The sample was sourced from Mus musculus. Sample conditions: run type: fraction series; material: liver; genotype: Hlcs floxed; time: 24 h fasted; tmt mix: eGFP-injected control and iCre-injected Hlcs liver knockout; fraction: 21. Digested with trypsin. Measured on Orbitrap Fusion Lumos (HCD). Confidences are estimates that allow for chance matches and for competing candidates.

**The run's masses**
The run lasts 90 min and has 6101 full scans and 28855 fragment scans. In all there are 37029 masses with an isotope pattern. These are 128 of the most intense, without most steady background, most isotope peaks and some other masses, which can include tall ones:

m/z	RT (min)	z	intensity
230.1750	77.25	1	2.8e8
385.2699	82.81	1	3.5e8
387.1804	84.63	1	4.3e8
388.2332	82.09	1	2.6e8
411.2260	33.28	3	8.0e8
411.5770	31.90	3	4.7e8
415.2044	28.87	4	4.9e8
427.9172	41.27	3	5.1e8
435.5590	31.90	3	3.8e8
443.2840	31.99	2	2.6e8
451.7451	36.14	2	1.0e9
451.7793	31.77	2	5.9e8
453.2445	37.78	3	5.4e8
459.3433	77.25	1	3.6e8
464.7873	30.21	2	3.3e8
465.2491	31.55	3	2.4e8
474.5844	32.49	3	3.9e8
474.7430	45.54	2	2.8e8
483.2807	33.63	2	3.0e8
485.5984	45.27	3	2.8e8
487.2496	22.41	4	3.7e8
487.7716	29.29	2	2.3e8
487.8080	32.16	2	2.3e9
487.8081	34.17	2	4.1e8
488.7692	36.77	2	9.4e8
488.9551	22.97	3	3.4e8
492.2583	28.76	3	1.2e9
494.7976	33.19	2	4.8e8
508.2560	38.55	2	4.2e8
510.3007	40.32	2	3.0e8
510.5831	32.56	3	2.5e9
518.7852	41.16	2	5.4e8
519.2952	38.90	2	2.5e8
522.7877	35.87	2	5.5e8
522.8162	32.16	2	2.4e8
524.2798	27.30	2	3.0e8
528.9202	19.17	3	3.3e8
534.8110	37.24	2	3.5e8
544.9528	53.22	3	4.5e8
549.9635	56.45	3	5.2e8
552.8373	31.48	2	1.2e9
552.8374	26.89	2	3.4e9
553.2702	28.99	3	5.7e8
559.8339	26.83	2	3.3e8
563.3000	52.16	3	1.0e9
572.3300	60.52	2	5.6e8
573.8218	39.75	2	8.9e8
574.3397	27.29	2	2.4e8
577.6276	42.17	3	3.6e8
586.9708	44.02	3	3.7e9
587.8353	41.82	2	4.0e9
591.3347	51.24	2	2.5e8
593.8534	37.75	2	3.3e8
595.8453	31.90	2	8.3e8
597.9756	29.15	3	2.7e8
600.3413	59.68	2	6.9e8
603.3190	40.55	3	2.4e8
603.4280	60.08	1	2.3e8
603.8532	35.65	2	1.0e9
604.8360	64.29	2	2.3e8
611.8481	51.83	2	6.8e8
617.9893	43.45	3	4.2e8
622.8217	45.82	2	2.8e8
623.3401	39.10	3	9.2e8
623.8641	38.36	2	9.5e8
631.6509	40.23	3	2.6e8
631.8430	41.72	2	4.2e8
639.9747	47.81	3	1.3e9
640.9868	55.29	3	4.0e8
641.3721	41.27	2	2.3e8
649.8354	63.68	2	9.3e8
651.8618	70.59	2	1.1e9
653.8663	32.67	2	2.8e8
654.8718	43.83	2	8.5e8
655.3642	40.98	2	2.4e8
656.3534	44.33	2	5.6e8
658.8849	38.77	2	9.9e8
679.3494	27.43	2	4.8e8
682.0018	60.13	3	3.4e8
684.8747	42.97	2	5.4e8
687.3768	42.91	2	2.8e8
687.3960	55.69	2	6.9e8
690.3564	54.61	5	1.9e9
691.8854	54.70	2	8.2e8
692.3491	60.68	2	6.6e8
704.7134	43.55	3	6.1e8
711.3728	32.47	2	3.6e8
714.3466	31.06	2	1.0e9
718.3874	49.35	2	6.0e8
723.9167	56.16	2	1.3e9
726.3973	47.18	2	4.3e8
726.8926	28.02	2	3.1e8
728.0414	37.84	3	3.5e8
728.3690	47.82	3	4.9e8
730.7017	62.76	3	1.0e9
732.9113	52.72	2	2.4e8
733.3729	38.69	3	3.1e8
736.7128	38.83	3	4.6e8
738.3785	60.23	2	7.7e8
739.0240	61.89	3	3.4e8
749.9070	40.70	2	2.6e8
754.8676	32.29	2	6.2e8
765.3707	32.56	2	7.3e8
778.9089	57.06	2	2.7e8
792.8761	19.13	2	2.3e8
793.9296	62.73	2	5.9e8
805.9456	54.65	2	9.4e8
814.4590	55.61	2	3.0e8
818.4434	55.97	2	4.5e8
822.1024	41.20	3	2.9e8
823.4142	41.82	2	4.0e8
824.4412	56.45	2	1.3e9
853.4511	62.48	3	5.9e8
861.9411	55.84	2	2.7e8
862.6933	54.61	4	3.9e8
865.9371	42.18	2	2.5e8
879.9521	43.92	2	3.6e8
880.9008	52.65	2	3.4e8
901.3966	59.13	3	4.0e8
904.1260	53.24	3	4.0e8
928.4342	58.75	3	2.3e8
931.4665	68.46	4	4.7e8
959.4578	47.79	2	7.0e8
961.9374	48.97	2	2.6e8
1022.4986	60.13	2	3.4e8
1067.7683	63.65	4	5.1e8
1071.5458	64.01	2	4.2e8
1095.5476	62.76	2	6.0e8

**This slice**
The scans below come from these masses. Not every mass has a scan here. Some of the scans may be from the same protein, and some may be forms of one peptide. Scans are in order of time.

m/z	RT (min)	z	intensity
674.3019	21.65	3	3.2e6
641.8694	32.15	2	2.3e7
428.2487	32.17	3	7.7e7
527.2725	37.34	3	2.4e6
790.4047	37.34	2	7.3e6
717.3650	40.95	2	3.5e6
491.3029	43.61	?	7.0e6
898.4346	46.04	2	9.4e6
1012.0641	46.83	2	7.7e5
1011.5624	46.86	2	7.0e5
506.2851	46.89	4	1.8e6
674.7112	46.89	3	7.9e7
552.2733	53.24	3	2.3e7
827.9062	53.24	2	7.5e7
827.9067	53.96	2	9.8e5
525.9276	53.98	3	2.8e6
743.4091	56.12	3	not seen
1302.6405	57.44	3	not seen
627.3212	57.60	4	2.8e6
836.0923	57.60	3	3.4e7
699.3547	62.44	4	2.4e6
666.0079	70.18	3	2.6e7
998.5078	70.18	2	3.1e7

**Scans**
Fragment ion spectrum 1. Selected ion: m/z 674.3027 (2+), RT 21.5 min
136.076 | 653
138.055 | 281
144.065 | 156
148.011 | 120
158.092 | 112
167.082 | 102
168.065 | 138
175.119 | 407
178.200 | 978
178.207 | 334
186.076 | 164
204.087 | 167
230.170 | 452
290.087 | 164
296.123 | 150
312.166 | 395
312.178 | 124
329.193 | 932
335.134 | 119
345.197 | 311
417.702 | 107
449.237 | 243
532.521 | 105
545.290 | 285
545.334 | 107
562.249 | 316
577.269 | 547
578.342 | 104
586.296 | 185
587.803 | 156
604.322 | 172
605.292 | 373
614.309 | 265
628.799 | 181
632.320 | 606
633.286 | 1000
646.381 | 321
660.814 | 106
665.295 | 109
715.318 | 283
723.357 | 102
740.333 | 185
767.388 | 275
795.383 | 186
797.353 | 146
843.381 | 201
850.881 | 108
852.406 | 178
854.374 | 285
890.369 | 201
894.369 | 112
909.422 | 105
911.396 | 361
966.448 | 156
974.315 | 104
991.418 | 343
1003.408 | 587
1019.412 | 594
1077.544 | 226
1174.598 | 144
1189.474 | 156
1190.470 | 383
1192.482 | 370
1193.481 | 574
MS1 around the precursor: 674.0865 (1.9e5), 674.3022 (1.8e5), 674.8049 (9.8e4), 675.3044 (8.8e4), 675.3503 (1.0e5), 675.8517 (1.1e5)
Shortlist: {"[TMT6plex]-DC[Carbamidomethyl]GAPC[Carbamidomethyl]EPGR": 0.99}
Protein: Frizzled-7 (Fzd7, Q61090)
Matched peaks:
m/z 158.092: y1-NH3
m/z 175.119: y1
m/z 230.170: tag ion
m/z 312.166: y3-NH3
m/z 329.193: y3
m/z 345.197: b1
m/z 562.249: b3
m/z 605.292: a4
m/z 633.286: b4
m/z 665.295: parent-H2O++
m/z 715.318: y6
m/z 843.381: y8
m/z 890.369: b6
m/z 991.418: a7
m/z 1003.408: y9
m/z 1019.412: b7
Looks chimeric with: [TMT6plex]-GGSGGSYGGGGSGGGYGGGSGSR (3+), giving b5 545.290, y7 577.269, b6 632.320, y8 740.333, b7 795.383, y9 797.353, b8 852.406, y10 854.374, b9 909.422, y11 911.396, b10 966.448

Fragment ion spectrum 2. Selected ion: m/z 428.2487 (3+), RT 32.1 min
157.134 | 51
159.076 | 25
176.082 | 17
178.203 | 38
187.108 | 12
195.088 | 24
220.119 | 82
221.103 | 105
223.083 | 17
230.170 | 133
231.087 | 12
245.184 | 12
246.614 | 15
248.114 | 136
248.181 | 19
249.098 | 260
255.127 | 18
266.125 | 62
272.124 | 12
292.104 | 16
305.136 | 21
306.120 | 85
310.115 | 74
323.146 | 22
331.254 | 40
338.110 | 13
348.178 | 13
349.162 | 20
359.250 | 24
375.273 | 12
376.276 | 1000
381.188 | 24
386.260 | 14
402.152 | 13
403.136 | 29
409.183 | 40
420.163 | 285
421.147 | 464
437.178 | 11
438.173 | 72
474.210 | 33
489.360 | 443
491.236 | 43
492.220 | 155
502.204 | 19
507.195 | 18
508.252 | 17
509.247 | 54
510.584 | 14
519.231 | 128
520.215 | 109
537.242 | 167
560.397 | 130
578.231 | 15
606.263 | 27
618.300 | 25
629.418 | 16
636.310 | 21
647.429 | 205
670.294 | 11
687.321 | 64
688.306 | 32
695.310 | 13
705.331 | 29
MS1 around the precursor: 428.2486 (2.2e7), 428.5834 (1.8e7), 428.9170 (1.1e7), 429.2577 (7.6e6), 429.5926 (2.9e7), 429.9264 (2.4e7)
Shortlist: {"QHGDVVSAIK[TMT6plex]": 0.99}
Protein: Na(+)/H(+) exchange regulatory cofactor NHE-RF1 (Nherf1, P70441)
Matched peaks:
m/z 159.076: internal SA
m/z 187.108: internal VS
m/z 195.088: internal HG
m/z 230.170: tag ion
m/z 245.184: y2++
m/z 248.114: b2-H2O
m/z 249.098: b2-NH3
m/z 266.125: b2
m/z 272.124: internal GDV
m/z 305.136: b3-H2O
m/z 306.120: b3-NH3
m/z 310.115: internal HGD
m/z 323.146: b3
m/z 359.250: y1-NH3
m/z 376.276: y1
m/z 409.183: internal HGDV
m/z 420.163: b4-H2O
m/z 421.147: b4-NH3
m/z 438.173: b4
m/z 489.360: y2
m/z 509.247: a5
m/z 519.231: b5-H2O
m/z 520.215: b5-NH3
m/z 537.242: b5
m/z 560.397: y3
m/z 618.300: b6-H2O
m/z 629.418: y4-H2O
m/z 636.310: b6
m/z 647.429: y4
m/z 705.331: b7-H2O

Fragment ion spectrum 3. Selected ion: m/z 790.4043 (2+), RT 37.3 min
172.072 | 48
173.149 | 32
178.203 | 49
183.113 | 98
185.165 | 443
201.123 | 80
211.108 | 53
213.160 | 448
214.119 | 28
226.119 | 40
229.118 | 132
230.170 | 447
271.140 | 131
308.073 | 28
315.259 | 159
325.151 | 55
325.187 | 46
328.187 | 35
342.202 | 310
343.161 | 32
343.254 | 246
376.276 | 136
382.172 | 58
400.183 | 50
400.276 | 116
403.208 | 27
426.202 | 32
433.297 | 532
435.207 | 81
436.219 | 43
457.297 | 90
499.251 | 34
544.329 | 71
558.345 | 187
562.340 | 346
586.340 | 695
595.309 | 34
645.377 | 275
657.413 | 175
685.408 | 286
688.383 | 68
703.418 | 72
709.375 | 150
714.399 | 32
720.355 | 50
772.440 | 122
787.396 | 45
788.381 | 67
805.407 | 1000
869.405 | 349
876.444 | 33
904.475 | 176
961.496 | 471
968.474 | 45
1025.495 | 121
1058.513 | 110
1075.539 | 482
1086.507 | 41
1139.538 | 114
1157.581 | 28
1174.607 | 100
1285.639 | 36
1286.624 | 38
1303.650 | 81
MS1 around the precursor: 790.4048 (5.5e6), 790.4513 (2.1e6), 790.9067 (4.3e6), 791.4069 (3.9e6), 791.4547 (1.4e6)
Shortlist: {"IVEVNGVC[Carbamidomethyl]M[Oxidation]EGK[TMT6plex]": 0.99}
Protein: Na(+)/H(+) exchange regulatory cofactor NHE-RF1 (Nherf1, P70441)
Matched peaks:
m/z 185.165: a2
m/z 213.160: b2
m/z 230.170: tag ion
m/z 271.140: internal VNG
m/z 325.151: internal EVN-H2O
m/z 328.187: internal VEV
m/z 342.202: b3
m/z 343.161: internal EVN
m/z 376.276: y1
m/z 400.183: internal EVNG
m/z 433.297: y2
m/z 544.329: y3-H2O
m/z 562.340: y3
m/z 595.309: b6-NH3
m/z 645.377: y4-CH4SO
m/z 709.375: y4
m/z 805.407: y5-CH4SO
m/z 869.405: y5
m/z 904.475: y6-CH4SO
m/z 961.496: y7-CH4SO
m/z 968.474: y6
m/z 1025.495: y7
m/z 1075.539: y8-CH4SO
m/z 1139.538: y8
m/z 1174.607: y9-CH4SO
m/z 1303.650: y10-CH4SO

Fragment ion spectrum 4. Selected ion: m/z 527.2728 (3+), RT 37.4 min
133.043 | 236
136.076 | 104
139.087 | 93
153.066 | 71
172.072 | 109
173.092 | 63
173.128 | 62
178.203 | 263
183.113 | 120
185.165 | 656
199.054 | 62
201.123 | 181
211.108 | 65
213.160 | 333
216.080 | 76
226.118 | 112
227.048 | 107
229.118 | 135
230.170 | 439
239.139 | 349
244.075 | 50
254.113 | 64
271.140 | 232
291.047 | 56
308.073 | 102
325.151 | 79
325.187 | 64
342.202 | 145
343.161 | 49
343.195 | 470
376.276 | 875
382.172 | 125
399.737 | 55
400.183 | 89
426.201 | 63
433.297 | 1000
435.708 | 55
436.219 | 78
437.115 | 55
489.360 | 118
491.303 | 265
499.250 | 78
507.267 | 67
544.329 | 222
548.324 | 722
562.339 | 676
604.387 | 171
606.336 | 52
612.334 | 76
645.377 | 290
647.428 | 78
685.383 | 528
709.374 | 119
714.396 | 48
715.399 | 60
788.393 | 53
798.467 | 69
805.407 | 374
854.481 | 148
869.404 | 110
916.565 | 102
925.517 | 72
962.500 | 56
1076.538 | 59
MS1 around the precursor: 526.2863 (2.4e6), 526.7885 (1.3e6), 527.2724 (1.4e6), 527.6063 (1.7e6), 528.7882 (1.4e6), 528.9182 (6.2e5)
Same neutral mass as scan 3, in a different charge state and at about the same time. The peaks in common include that scan's b2, b3, y1, y2, y3, y4 and y5.
Shortlist: {"IVEVNGVC[Carbamidomethyl]M[Oxidation]EGK[TMT6plex]": 0.99}
Protein: Na(+)/H(+) exchange regulatory cofactor NHE-RF1 (Nherf1, P70441)
Matched peaks:
m/z 133.043: imm. C(cam)
m/z 185.165: a2
m/z 213.160: b2
m/z 230.170: tag ion
m/z 271.140: internal VNG
m/z 325.151: internal EVN-H2O
m/z 342.202: b3
m/z 343.161: internal EVN
m/z 376.276: y1
m/z 400.183: internal EVNG
m/z 426.201: y5-H2O++
m/z 433.297: y2
m/z 437.115: internal C[Carbamidomethyl]M[Oxidation]E
m/z 544.329: y3-H2O
m/z 562.339: y3
m/z 612.334: b6
m/z 645.377: y4-CH4SO
m/z 709.374: y4
m/z 805.407: y5-CH4SO
m/z 869.404: y5

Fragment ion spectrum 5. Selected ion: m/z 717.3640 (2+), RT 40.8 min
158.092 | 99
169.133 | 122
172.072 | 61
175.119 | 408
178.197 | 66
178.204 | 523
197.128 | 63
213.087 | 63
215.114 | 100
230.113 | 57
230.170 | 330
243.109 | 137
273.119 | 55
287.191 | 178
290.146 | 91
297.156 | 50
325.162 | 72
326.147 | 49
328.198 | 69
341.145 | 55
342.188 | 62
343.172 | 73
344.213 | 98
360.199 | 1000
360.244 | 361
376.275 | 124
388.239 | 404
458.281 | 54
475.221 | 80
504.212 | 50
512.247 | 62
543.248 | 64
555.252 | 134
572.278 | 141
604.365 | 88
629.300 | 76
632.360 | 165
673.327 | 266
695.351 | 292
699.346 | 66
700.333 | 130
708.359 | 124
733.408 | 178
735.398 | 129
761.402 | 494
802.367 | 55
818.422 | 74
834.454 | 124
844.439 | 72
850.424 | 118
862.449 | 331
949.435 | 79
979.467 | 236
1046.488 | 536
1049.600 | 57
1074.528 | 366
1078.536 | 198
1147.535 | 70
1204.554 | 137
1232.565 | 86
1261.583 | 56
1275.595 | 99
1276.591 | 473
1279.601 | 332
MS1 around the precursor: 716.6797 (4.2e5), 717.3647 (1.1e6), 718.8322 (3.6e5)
Shortlist: {"[TMT6plex]-GTPFETPDQGR": 0.99}
Protein: ORM1-like protein 1 (Ormdl1, Q921I0)
Matched peaks:
m/z 158.092: y1-NH3
m/z 175.119: y1
m/z 213.087: internal PD
m/z 215.114: y2-NH3
m/z 230.170: tag ion
m/z 287.191: b1
m/z 341.145: internal PDQ
m/z 342.188: y3-H2O
m/z 343.172: y3-NH3
m/z 360.199: y3
m/z 360.244: a2
m/z 388.239: b2
m/z 475.221: y4
m/z 555.252: y5-NH3
m/z 572.278: y5
m/z 604.365: a4
m/z 632.360: b4
m/z 673.327: y6
m/z 708.359: parent-H2O++
m/z 733.408: a5
m/z 761.402: b5
m/z 802.367: y7
m/z 834.454: a6
m/z 844.439: b6-H2O
m/z 862.449: b6
m/z 949.435: y8
m/z 1046.488: y9
m/z 1074.528: b8
m/z 1147.535: y10

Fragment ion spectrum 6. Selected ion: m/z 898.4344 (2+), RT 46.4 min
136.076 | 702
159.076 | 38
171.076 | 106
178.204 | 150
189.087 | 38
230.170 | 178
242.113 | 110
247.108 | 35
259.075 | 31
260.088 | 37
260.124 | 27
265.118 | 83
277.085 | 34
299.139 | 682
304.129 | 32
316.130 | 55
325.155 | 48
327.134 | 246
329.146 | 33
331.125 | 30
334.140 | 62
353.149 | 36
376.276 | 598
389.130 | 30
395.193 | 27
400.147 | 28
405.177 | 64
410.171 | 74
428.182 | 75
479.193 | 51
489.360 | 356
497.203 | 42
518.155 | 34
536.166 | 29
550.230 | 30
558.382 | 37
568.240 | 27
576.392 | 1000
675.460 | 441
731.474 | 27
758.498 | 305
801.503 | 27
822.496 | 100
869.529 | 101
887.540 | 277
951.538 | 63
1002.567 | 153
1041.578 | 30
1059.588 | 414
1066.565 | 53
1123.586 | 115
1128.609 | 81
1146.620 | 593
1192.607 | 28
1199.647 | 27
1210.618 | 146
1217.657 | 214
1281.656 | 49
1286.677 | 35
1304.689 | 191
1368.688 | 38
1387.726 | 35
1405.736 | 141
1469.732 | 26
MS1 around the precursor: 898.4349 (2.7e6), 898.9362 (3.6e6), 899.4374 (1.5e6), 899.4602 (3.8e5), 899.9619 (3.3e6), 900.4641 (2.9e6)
Shortlist: {"YYTSASGDEM[Oxidation]VSLK[TMT6plex]": 0.99}
Protein: Heat shock protein HSP 90-alpha (Hsp90aa1, P07901)
Matched peaks:
m/z 136.076: imm. Y
m/z 159.076: internal SA
m/z 171.076: internal TS-H2O
m/z 189.087: internal TS
m/z 230.170: tag ion
m/z 242.113: internal TSA-H2O
m/z 247.108: internal YT-H2O
m/z 259.075: internal EM[Oxidation]-H2O
m/z 260.088: internal SGD
m/z 260.124: internal TSA
m/z 265.118: internal YT
m/z 277.085: internal EM[Oxidation]
m/z 299.139: a2
m/z 327.134: b2
m/z 331.125: internal ASGD
m/z 334.140: internal M[Oxidation]VS
m/z 376.276: y1
m/z 389.130: internal SGDE
m/z 410.171: b3-H2O
m/z 428.182: b3
m/z 489.360: y2
m/z 497.203: b4-H2O
m/z 558.382: y3-H2O
m/z 568.240: b5-H2O
m/z 576.392: y3
m/z 675.460: y4
m/z 758.498: y5-CH4SO
m/z 822.496: y5
m/z 887.540: y6-CH4SO
m/z 951.538: y6
m/z 1002.567: y7-CH4SO
m/z 1059.588: y8-CH4SO
m/z 1066.565: y7
m/z 1123.586: y8
m/z 1146.620: y9-CH4SO
m/z 1192.607: y9-H2O
m/z 1210.618: y9
m/z 1217.657: y10-CH4SO
m/z 1281.656: y10
m/z 1304.689: y11-CH4SO
m/z 1368.688: y11
m/z 1405.736: y12-CH4SO
m/z 1469.732: y12

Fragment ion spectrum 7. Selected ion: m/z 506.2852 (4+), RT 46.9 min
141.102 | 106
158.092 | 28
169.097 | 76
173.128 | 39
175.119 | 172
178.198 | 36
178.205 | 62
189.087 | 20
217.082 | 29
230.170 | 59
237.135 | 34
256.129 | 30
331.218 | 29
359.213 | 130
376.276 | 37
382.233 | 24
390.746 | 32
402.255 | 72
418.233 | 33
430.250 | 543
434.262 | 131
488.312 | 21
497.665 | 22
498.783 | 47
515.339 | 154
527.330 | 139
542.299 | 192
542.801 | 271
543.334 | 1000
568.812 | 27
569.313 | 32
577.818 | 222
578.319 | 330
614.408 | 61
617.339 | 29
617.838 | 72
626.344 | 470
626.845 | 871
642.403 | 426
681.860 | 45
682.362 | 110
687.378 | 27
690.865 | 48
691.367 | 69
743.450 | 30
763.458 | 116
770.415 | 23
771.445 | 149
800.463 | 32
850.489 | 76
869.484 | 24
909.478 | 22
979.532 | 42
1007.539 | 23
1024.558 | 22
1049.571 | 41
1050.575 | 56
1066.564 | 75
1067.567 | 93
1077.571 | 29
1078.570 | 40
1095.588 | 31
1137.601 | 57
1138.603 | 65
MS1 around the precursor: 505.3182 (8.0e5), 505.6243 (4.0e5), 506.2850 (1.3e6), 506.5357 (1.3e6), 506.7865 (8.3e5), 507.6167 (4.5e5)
Shortlist: {"[TMT6plex]-EALVEPASESPRPALAR": 0.99}
Protein: Na(+)/H(+) exchange regulatory cofactor NHE-RF1 (Nherf1, P70441)
Matched peaks:
m/z 141.102: internal PA-CO
m/z 158.092: y1-NH3
m/z 169.097: internal PA
m/z 175.119: y1
m/z 189.087: internal SE-CO
m/z 217.082: internal SE
m/z 230.170: tag ion
m/z 256.129: internal PAS
m/z 331.218: a1
m/z 359.213: b1
m/z 382.233: y7-NH3++
m/z 390.746: y7++
m/z 402.255: a2
m/z 430.250: b2
m/z 434.262: y8++
m/z 498.783: y9++
m/z 515.339: a3
m/z 527.330: y5
m/z 542.299: y10++
m/z 543.334: b3
m/z 568.812: y11-H2O++
m/z 569.313: y11-H2O++ isotope
m/z 577.818: y11++
m/z 614.408: a4
m/z 617.339: y12-H2O++
m/z 626.344: y12++
m/z 642.403: b4
m/z 681.860: y13-H2O++
m/z 690.865: y13++
m/z 691.367: y13++ isotope
m/z 743.450: a5
m/z 763.458: y7-NH3
m/z 771.445: b5
m/z 850.489: b6-H2O
m/z 979.532: y9-NH3
m/z 1066.564: y10-NH3
m/z 1067.567: y10-NH3 isotope
m/z 1137.601: b9-H2O
m/z 1138.603: b9-H2O isotope

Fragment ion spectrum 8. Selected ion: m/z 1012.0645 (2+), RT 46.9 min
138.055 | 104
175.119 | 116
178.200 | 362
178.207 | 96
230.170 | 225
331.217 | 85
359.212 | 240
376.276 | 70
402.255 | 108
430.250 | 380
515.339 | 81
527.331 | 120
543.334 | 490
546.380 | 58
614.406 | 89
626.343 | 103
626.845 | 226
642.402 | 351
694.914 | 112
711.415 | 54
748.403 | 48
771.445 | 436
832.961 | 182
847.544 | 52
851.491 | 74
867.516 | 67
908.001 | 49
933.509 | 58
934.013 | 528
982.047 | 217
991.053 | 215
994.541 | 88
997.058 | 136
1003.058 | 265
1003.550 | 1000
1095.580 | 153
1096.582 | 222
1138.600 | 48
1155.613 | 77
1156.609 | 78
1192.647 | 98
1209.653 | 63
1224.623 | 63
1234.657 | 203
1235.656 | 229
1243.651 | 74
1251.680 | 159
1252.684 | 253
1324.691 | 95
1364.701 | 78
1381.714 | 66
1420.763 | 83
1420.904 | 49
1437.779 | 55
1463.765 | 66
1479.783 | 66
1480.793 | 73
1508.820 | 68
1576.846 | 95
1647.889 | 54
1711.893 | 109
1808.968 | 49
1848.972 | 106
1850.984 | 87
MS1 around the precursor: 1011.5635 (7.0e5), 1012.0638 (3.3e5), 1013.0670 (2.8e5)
Shortlist: {"[TMT6plex]-EALVEPASESPRPALAR via the M+1 peak": 0.99}
Protein: Na(+)/H(+) exchange regulatory cofactor NHE-RF1 (Nherf1, P70441)
Matched peaks:
m/z 175.119: y1
m/z 230.170: tag ion
m/z 331.217: a1
m/z 359.212: b1
m/z 402.255: a2
m/z 430.250: b2
m/z 515.339: a3
m/z 527.331: y5
m/z 543.334: b3
m/z 614.406: a4
m/z 626.343: y12++
m/z 626.845: y12++ isotope
m/z 642.402: b4
m/z 748.403: b12++
m/z 771.445: b5
m/z 867.516: y8
m/z 1003.058: parent-NH3++
m/z 1155.613: b9
m/z 1156.609: b9 isotope
m/z 1224.623: b10-H2O
m/z 1234.657: y12-NH3
m/z 1235.656: y12-NH3 isotope
m/z 1251.680: y12
m/z 1252.684: y12 isotope
m/z 1479.783: y14
m/z 1480.793: y14 isotope

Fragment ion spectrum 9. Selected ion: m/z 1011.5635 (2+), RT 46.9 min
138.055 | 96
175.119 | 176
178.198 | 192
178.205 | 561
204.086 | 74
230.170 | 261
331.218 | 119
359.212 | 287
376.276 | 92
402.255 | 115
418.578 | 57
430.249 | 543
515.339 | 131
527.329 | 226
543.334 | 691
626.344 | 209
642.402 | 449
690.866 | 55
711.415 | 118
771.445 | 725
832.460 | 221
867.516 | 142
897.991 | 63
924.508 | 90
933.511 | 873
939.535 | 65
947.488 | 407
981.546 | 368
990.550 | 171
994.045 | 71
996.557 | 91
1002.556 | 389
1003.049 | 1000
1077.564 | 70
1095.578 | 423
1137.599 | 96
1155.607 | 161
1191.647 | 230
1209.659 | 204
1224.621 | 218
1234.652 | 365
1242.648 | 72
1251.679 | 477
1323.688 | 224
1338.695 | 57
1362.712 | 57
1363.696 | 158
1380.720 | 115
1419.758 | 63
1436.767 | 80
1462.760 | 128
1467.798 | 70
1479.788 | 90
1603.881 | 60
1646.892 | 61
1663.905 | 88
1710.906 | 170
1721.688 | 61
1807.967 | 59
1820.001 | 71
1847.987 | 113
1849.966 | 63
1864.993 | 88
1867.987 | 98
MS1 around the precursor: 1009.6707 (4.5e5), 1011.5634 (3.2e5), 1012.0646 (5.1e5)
Same neutral mass as scan 7, at another charge and at about the same time. Recurring here: scan 7's b2, b3, b4, b5, y1, y5, y12++ and y13++.
Shortlist: {"[TMT6plex]-EALVEPASESPRPALAR": 0.99}
Protein: Na(+)/H(+) exchange regulatory cofactor NHE-RF1 (Nherf1, P70441)
Matched peaks:
m/z 175.119: y1
m/z 230.170: tag ion
m/z 331.218: a1
m/z 359.212: b1
m/z 402.255: a2
m/z 430.249: b2
m/z 515.339: a3
m/z 527.329: y5
m/z 543.334: b3
m/z 626.344: y12++
m/z 642.402: b4
m/z 690.866: y13++
m/z 771.445: b5
m/z 867.516: y8
m/z 924.508: b16++
m/z 939.535: b7
m/z 996.557: y9
m/z 1002.556: parent-H2O++
m/z 1003.049: parent-NH3++
m/z 1137.599: b9-H2O
m/z 1155.607: b9
m/z 1224.621: b10-H2O
m/z 1234.652: y12-NH3
m/z 1242.648: b10
m/z 1251.679: y12
m/z 1362.712: y13-H2O
m/z 1363.696: y13-NH3
m/z 1380.720: y13
m/z 1462.760: y14-NH3
m/z 1479.788: y14
m/z 1646.892: y16-NH3

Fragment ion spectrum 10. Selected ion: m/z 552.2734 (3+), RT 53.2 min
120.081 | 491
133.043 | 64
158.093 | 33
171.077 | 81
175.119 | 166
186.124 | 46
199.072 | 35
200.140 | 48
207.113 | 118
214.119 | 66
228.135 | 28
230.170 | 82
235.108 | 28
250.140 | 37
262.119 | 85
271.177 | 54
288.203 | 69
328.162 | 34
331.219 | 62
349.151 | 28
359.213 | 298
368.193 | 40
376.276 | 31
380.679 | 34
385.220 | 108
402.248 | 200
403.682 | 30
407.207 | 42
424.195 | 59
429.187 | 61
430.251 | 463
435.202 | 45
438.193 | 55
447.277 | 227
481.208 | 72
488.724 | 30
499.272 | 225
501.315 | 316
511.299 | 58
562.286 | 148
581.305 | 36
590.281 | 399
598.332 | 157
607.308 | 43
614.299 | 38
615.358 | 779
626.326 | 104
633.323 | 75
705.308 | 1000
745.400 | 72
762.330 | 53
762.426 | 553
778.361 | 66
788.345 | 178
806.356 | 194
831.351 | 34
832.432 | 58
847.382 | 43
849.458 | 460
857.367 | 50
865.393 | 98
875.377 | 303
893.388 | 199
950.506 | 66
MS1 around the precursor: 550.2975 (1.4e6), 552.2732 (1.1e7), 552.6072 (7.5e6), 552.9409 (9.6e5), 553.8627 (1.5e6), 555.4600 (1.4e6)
Shortlist: {"[TMT6plex]-EAC[Carbamidomethyl]DTSFNVNLR": 0.99}
Protein: L-xylulose reductase (Dcxr, Q91X52)
Matched peaks:
m/z 120.081: imm. F
m/z 133.043: imm. C(cam)
m/z 158.093: y1-NH3
m/z 175.119: y1
m/z 186.124: internal NV-CO
m/z 200.140: internal NL-CO
m/z 207.113: internal SF-CO
m/z 214.119: internal NV
m/z 228.135: internal NL
m/z 230.170: tag ion
m/z 235.108: internal SF
m/z 262.119: internal FN
m/z 271.177: y2-NH3
m/z 288.203: y2
m/z 328.162: internal NVN
m/z 331.219: a1
m/z 349.151: internal SFN
m/z 359.213: b1
m/z 385.220: y3-NH3
m/z 402.248: y3
m/z 430.251: b2
m/z 501.315: y4
m/z 562.286: a3
m/z 590.281: b3
m/z 598.332: y5-NH3
m/z 615.358: y5
m/z 705.308: b4
m/z 745.400: y6-NH3
m/z 762.426: y6
m/z 778.361: a5
m/z 788.345: b5-H2O
m/z 806.356: b5
m/z 832.432: y7-NH3
m/z 849.458: y7
m/z 865.393: a6
m/z 875.377: b6-H2O
m/z 893.388: b6
m/z 950.506: y8

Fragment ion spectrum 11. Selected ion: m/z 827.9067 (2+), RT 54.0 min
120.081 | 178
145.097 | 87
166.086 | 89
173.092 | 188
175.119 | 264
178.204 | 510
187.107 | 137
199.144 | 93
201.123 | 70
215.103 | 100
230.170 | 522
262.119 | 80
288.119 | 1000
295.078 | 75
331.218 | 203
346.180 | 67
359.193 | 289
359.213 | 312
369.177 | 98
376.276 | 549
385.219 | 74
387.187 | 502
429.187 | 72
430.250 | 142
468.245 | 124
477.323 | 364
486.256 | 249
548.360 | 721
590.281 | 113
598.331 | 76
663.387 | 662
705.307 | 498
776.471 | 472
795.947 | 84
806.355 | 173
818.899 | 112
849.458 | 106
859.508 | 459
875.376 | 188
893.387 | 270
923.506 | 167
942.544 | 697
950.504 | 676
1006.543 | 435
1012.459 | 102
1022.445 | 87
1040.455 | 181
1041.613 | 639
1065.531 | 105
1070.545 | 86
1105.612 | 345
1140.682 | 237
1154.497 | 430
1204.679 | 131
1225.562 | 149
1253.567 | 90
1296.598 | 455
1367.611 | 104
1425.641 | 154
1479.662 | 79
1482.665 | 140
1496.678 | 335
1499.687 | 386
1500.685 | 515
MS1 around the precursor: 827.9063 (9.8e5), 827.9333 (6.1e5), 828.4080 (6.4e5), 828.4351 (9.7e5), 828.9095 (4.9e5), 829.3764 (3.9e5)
Same neutral mass as scan 10, at another charge. Shared peaks include that scan's b2, b3, b4, b5, b6, y1, y7 and y8.
Shortlist: {"[TMT6plex]-EAC[Carbamidomethyl]DTSFNVNLR": 0.99}
Protein: L-xylulose reductase (Dcxr, Q91X52)
Matched peaks:
m/z 120.081: imm. F
m/z 175.119: y1
m/z 230.170: tag ion
m/z 331.218: a1
m/z 359.213: b1
m/z 385.219: y3-NH3
m/z 430.250: b2
m/z 590.281: b3
m/z 598.331: y5-NH3
m/z 705.307: b4
m/z 806.355: b5
m/z 818.899: parent-H2O++
m/z 849.458: y7
m/z 875.376: b6-H2O
m/z 893.387: b6
m/z 950.504: y8
m/z 1012.459: a7
m/z 1022.445: b7-H2O
m/z 1040.455: b7
m/z 1065.531: y9
m/z 1154.497: b8
m/z 1225.562: y10
m/z 1253.567: b9
m/z 1296.598: y11
m/z 1367.611: b10

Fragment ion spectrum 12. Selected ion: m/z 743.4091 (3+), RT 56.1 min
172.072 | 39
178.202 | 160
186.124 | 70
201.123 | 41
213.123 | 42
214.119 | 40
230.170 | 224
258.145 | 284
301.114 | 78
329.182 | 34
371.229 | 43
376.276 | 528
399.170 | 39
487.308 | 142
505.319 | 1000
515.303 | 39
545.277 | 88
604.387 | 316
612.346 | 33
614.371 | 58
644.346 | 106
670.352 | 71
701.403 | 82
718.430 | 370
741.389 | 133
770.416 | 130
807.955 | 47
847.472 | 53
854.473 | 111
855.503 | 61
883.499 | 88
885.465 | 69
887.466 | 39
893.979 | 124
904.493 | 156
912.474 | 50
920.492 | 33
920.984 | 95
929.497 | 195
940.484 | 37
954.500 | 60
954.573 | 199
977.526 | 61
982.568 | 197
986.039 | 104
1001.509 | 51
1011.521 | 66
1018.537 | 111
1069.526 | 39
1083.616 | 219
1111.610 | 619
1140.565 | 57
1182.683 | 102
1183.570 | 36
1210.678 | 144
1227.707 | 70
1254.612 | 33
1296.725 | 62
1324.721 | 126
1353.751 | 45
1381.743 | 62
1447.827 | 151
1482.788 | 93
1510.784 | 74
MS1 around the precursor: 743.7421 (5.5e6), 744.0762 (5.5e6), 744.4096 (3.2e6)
Shortlist: {"SGLLAGDRLVEVNGENVEK[TMT6plex]": 0.99}
Protein: Na(+)/H(+) exchange regulatory cofactor NHE-RF1 (Nherf1, P70441)
Matched peaks:
m/z 172.072: internal NG
m/z 186.124: internal VN-CO
m/z 214.119: internal VN
m/z 230.170: tag ion
m/z 258.145: b3
m/z 301.114: internal NGE
m/z 371.229: b4
m/z 376.276: y1
m/z 487.308: y2-H2O
m/z 505.319: y2
m/z 604.387: y3
m/z 701.403: y4-NH3
m/z 718.430: y4
m/z 770.416: b8
m/z 807.955: y12++
m/z 847.472: y5
m/z 855.503: a9
m/z 883.499: b9
m/z 885.465: y14-NH3++
m/z 887.466: y6-NH3
m/z 893.979: y14++
m/z 904.493: y6
m/z 920.492: y15-H2O++
m/z 920.984: y15-NH3++
m/z 929.497: y15++
m/z 954.573: a10
m/z 977.526: y16-NH3++
m/z 982.568: b10
m/z 986.039: y16++
m/z 1001.509: y7-NH3
m/z 1018.537: y7
m/z 1083.616: a11
m/z 1111.610: b11
m/z 1182.683: a12
m/z 1210.678: b12
m/z 1296.725: a13
m/z 1324.721: b13
m/z 1353.751: a14
m/z 1381.743: b14
m/z 1482.788: a15
m/z 1510.784: b15

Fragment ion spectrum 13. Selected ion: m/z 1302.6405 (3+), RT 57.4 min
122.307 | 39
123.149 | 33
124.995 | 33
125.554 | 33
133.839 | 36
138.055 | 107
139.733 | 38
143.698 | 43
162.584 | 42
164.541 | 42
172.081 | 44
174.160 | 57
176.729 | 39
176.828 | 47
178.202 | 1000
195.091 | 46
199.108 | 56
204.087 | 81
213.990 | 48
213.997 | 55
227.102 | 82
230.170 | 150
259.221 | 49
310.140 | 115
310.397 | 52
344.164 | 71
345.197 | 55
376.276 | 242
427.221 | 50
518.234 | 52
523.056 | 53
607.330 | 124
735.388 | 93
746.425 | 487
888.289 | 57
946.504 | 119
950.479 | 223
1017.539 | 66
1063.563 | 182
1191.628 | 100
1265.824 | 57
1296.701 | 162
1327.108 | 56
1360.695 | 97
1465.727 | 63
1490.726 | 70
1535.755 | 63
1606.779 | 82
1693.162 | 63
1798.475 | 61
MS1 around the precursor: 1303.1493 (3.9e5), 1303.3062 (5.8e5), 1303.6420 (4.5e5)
Shortlist: {"[TMT6plex]-DYVQSQLQGSEAAPETVEPSEAPVM[Oxidation]AAEPTGDK[TMT6plex]": 0.90}
Protein: Thioredoxin domain-containing protein 5 (Txndc5, Q91W90)
Matched peaks:
m/z 230.170: tag ion
m/z 344.164: internal PVM[Oxidation]
m/z 345.197: b1
m/z 376.276: y1
m/z 427.221: internal PETV
m/z 607.330: b3
m/z 735.388: b4
m/z 746.425: y5
m/z 946.504: y7
m/z 950.479: b6
m/z 1017.539: y8
m/z 1063.563: b7
m/z 1191.628: b8
m/z 1296.701: y11-CH4SO
m/z 1360.695: y11
m/z 1535.755: b12
m/z 1606.779: b13

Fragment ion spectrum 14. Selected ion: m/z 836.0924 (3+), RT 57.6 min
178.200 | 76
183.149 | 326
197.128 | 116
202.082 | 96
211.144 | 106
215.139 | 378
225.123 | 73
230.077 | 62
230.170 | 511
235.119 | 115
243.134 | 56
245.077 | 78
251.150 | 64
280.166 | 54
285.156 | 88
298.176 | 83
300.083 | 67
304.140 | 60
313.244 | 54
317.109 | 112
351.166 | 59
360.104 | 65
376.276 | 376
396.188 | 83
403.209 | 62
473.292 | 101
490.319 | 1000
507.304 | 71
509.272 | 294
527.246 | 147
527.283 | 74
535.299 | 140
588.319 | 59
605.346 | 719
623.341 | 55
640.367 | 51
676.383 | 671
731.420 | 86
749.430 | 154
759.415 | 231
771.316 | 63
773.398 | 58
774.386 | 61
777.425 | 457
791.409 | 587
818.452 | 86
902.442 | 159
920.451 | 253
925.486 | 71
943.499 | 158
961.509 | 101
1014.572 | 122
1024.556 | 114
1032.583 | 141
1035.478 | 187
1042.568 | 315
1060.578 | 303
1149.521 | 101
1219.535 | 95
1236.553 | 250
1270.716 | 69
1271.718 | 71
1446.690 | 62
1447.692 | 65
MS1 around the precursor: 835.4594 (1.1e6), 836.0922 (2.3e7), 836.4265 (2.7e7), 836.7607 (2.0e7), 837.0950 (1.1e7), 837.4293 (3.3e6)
Shortlist: {"EIGNLLHPSVPISNDEDADNK[TMT6plex]": 0.99}
Protein: Serine--tRNA ligase, cytoplasmic (Sars1, P26638)
Matched peaks:
m/z 183.149: internal PI-CO
m/z 197.128: internal VP
m/z 202.082: internal SN
m/z 211.144: internal PI
m/z 215.139: a2
m/z 225.123: b2-H2O
m/z 230.077: internal ND
m/z 230.170: tag ion
m/z 235.119: internal HP
m/z 243.134: b2
m/z 245.077: internal DE
m/z 251.150: internal LH
m/z 280.166: internal PIS-H2O
m/z 285.156: internal IGN
m/z 298.176: internal PIS
m/z 317.109: internal SND
m/z 360.104: internal DED
m/z 376.276: y1
m/z 396.188: b4-H2O
m/z 473.292: y2-NH3
m/z 490.319: y2
m/z 509.272: b5-H2O
m/z 527.246: internal PISND
m/z 527.283: b5
m/z 588.319: y3-NH3
m/z 605.346: y3
m/z 623.341: b6-NH3
m/z 640.367: b6
m/z 676.383: y4
m/z 749.430: a7
m/z 759.415: b7-H2O
m/z 774.386: y5-NH3
m/z 777.425: b7
m/z 791.409: y5
m/z 902.442: y6-H2O
m/z 920.451: y6
m/z 943.499: b9-H2O
m/z 961.509: b9
m/z 1032.583: a10
m/z 1035.478: y7
m/z 1042.568: b10-H2O
m/z 1060.578: b10
m/z 1149.521: y8
m/z 1219.535: y9-NH3
m/z 1236.553: y9
m/z 1270.716: b12
m/z 1271.718: b12 isotope
m/z 1446.690: y11
m/z 1447.692: y11 isotope

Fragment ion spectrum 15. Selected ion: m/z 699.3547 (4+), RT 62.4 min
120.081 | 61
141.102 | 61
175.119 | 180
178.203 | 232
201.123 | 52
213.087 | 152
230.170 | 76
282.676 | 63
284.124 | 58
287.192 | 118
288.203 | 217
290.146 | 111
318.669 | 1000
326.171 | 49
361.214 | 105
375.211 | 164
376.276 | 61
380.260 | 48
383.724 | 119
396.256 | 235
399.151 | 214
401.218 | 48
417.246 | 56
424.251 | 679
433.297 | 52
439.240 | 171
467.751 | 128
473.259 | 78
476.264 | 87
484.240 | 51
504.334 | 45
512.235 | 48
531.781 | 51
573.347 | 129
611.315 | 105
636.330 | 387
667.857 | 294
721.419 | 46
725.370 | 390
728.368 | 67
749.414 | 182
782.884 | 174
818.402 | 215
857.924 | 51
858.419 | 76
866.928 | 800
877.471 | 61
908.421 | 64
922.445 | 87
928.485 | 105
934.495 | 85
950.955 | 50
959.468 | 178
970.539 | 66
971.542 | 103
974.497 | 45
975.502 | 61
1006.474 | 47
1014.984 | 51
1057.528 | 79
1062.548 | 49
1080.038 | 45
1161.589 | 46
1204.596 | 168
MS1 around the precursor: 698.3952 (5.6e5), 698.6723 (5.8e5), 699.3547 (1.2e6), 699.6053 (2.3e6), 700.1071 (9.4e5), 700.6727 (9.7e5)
Shortlist: {"[TMT6plex]-GHPDLQGQPADDIFESIGDRELR": 0.99}
Protein: Protein ERGIC-53 (Lman1, Q9D0F3)
Matched peaks:
m/z 120.081: imm. F
m/z 175.119: y1
m/z 201.123: internal SI
m/z 213.087: internal PD
m/z 230.170: tag ion
m/z 284.124: internal PAD
m/z 287.192: b1
m/z 288.203: y2
m/z 318.669: b4++
m/z 326.171: internal PDL
m/z 375.211: b5++
m/z 396.256: a2
m/z 399.151: internal PADD
m/z 417.246: y3
m/z 424.251: b2
m/z 439.240: b6++
m/z 467.751: b7++
m/z 473.259: y8++
m/z 512.235: internal PADDI
m/z 531.781: b8++
m/z 573.347: y4
m/z 611.315: y10++
m/z 636.330: b4
m/z 667.857: y11++
m/z 721.419: a5
m/z 725.370: y12++
m/z 728.368: y6-NH3
m/z 749.414: b5
m/z 782.884: y13++
m/z 818.402: y14++
m/z 857.924: y15-H2O++
m/z 858.419: y15-NH3++
m/z 866.928: y15++
m/z 877.471: b6
m/z 922.445: y16-NH3++
m/z 928.485: y8-NH3
m/z 934.495: b7
m/z 950.955: y17-NH3++
m/z 959.468: y17++
m/z 1014.984: y18-NH3++
m/z 1057.528: y9-NH3
m/z 1062.548: b8
m/z 1080.038: y19++
m/z 1204.596: y10-NH3

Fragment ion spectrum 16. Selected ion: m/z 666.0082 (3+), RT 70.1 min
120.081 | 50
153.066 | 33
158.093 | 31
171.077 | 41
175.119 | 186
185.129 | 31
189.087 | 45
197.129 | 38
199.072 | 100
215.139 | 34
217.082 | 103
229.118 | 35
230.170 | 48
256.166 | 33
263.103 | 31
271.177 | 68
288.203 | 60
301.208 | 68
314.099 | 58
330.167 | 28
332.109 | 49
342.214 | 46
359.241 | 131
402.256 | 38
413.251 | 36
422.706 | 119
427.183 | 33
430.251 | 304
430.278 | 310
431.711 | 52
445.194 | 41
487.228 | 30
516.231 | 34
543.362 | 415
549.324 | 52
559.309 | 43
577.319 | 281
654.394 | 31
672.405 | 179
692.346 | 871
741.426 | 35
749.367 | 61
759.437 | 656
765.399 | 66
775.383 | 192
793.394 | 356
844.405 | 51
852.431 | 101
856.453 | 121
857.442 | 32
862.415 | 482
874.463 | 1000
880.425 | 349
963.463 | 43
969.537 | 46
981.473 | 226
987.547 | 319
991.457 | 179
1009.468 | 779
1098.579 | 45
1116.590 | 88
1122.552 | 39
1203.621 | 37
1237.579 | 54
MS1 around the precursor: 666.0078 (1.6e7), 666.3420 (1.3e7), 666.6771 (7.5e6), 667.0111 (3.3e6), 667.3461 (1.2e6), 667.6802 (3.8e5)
Shortlist: {"[TMT6plex]-AEFDTSEIDSEIAALR": 0.99}
Protein: Mannose-binding protein C (Mbl2, P41317)
Matched peaks:
m/z 120.081: imm. F
m/z 158.093: y1-NH3
m/z 171.077: internal TS-H2O
m/z 175.119: y1
m/z 185.129: internal IA
m/z 189.087: internal TS
m/z 199.072: internal DT-H2O
m/z 217.082: internal DT
m/z 229.118: internal ID
m/z 230.170: tag ion
m/z 256.166: internal IAA
m/z 263.103: internal FD
m/z 271.177: y2-NH3
m/z 288.203: y2
m/z 301.208: b1
m/z 314.099: internal DSE-H2O
m/z 330.167: internal SEI
m/z 332.109: internal DSE
m/z 342.214: y3-NH3
m/z 359.241: y3
m/z 402.256: a2
m/z 413.251: y4-NH3
m/z 430.251: b2
m/z 430.278: y4
m/z 445.194: internal SEID
m/z 543.362: y5
m/z 549.324: a3
m/z 559.309: b3-H2O
m/z 577.319: b3
m/z 654.394: y6-H2O
m/z 672.405: y6
m/z 692.346: b4
m/z 741.426: y7-H2O
m/z 759.437: y7
m/z 765.399: a5
m/z 775.383: b5-H2O
m/z 793.394: b5
m/z 852.431: a6
m/z 856.453: y8-H2O
m/z 857.442: y8-NH3
m/z 862.415: b6-H2O
m/z 874.463: y8
m/z 880.425: b6
m/z 969.537: y9-H2O
m/z 981.473: a7
m/z 987.547: y9
m/z 991.457: b7-H2O
m/z 1009.468: b7
m/z 1098.579: y10-H2O
m/z 1116.590: y10
m/z 1122.552: b8
m/z 1203.621: y11
m/z 1237.579: b9

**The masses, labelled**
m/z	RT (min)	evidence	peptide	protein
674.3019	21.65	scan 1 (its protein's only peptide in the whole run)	[TMT6plex]-DC[Carbamidomethyl]GAPC[Carbamidomethyl]EPGR	Fzd7 (rests on one peptide)
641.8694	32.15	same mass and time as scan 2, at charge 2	QHGDVVSAIK[TMT6plex]	Nherf1
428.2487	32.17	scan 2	QHGDVVSAIK[TMT6plex]	Nherf1
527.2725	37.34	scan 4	IVEVNGVC[Carbamidomethyl]M[Oxidation]EGK[TMT6plex]	Nherf1
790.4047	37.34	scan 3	IVEVNGVC[Carbamidomethyl]M[Oxidation]EGK[TMT6plex]	Nherf1
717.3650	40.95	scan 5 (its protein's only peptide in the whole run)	[TMT6plex]-GTPFETPDQGR	Ormdl1 (rests on one peptide)
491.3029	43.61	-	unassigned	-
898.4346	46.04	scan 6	YYTSASGDEM[Oxidation]VSLK[TMT6plex]	Hsp90aa1
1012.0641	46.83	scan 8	[TMT6plex]-EALVEPASESPRPALAR via the M+1 peak	Nherf1
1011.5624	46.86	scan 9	[TMT6plex]-EALVEPASESPRPALAR	Nherf1
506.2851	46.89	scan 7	[TMT6plex]-EALVEPASESPRPALAR	Nherf1
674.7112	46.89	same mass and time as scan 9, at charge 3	[TMT6plex]-EALVEPASESPRPALAR	Nherf1
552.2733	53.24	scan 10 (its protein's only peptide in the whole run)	[TMT6plex]-EAC[Carbamidomethyl]DTSFNVNLR	Dcxr (rests on one peptide)
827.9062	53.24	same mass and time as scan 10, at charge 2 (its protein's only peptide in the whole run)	[TMT6plex]-EAC[Carbamidomethyl]DTSFNVNLR	Dcxr (rests on one peptide)
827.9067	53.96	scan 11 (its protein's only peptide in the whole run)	[TMT6plex]-EAC[Carbamidomethyl]DTSFNVNLR	Dcxr (rests on one peptide)
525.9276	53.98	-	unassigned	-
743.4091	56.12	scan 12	SGLLAGDRLVEVNGENVEK[TMT6plex]	Nherf1
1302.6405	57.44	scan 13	[TMT6plex]-DYVQSQLQGSEAAPETVEPSEAPVM[Oxidation]AAEPTGDK[TMT6plex]	Txndc5
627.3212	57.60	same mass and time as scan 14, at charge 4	EIGNLLHPSVPISNDEDADNK[TMT6plex]	Sars1
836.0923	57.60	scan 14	EIGNLLHPSVPISNDEDADNK[TMT6plex]	Sars1
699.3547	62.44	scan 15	[TMT6plex]-GHPDLQGQPADDIFESIGDRELR	Lman1
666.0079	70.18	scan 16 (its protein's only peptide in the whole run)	[TMT6plex]-AEFDTSEIDSEIAALR	Mbl2 (rests on one peptide)
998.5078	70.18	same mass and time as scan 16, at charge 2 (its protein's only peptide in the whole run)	[TMT6plex]-AEFDTSEIDSEIAALR	Mbl2 (rests on one peptide)

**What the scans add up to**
- Scans 2, 3, 4, 7, 8, 9 and 12: 4 peptides of Na(+)/H(+) exchange regulatory cofactor NHE-RF1 (Nherf1, P70441). These scans cover residues 51-69, 194-215 and 266-282 of its 355 residues.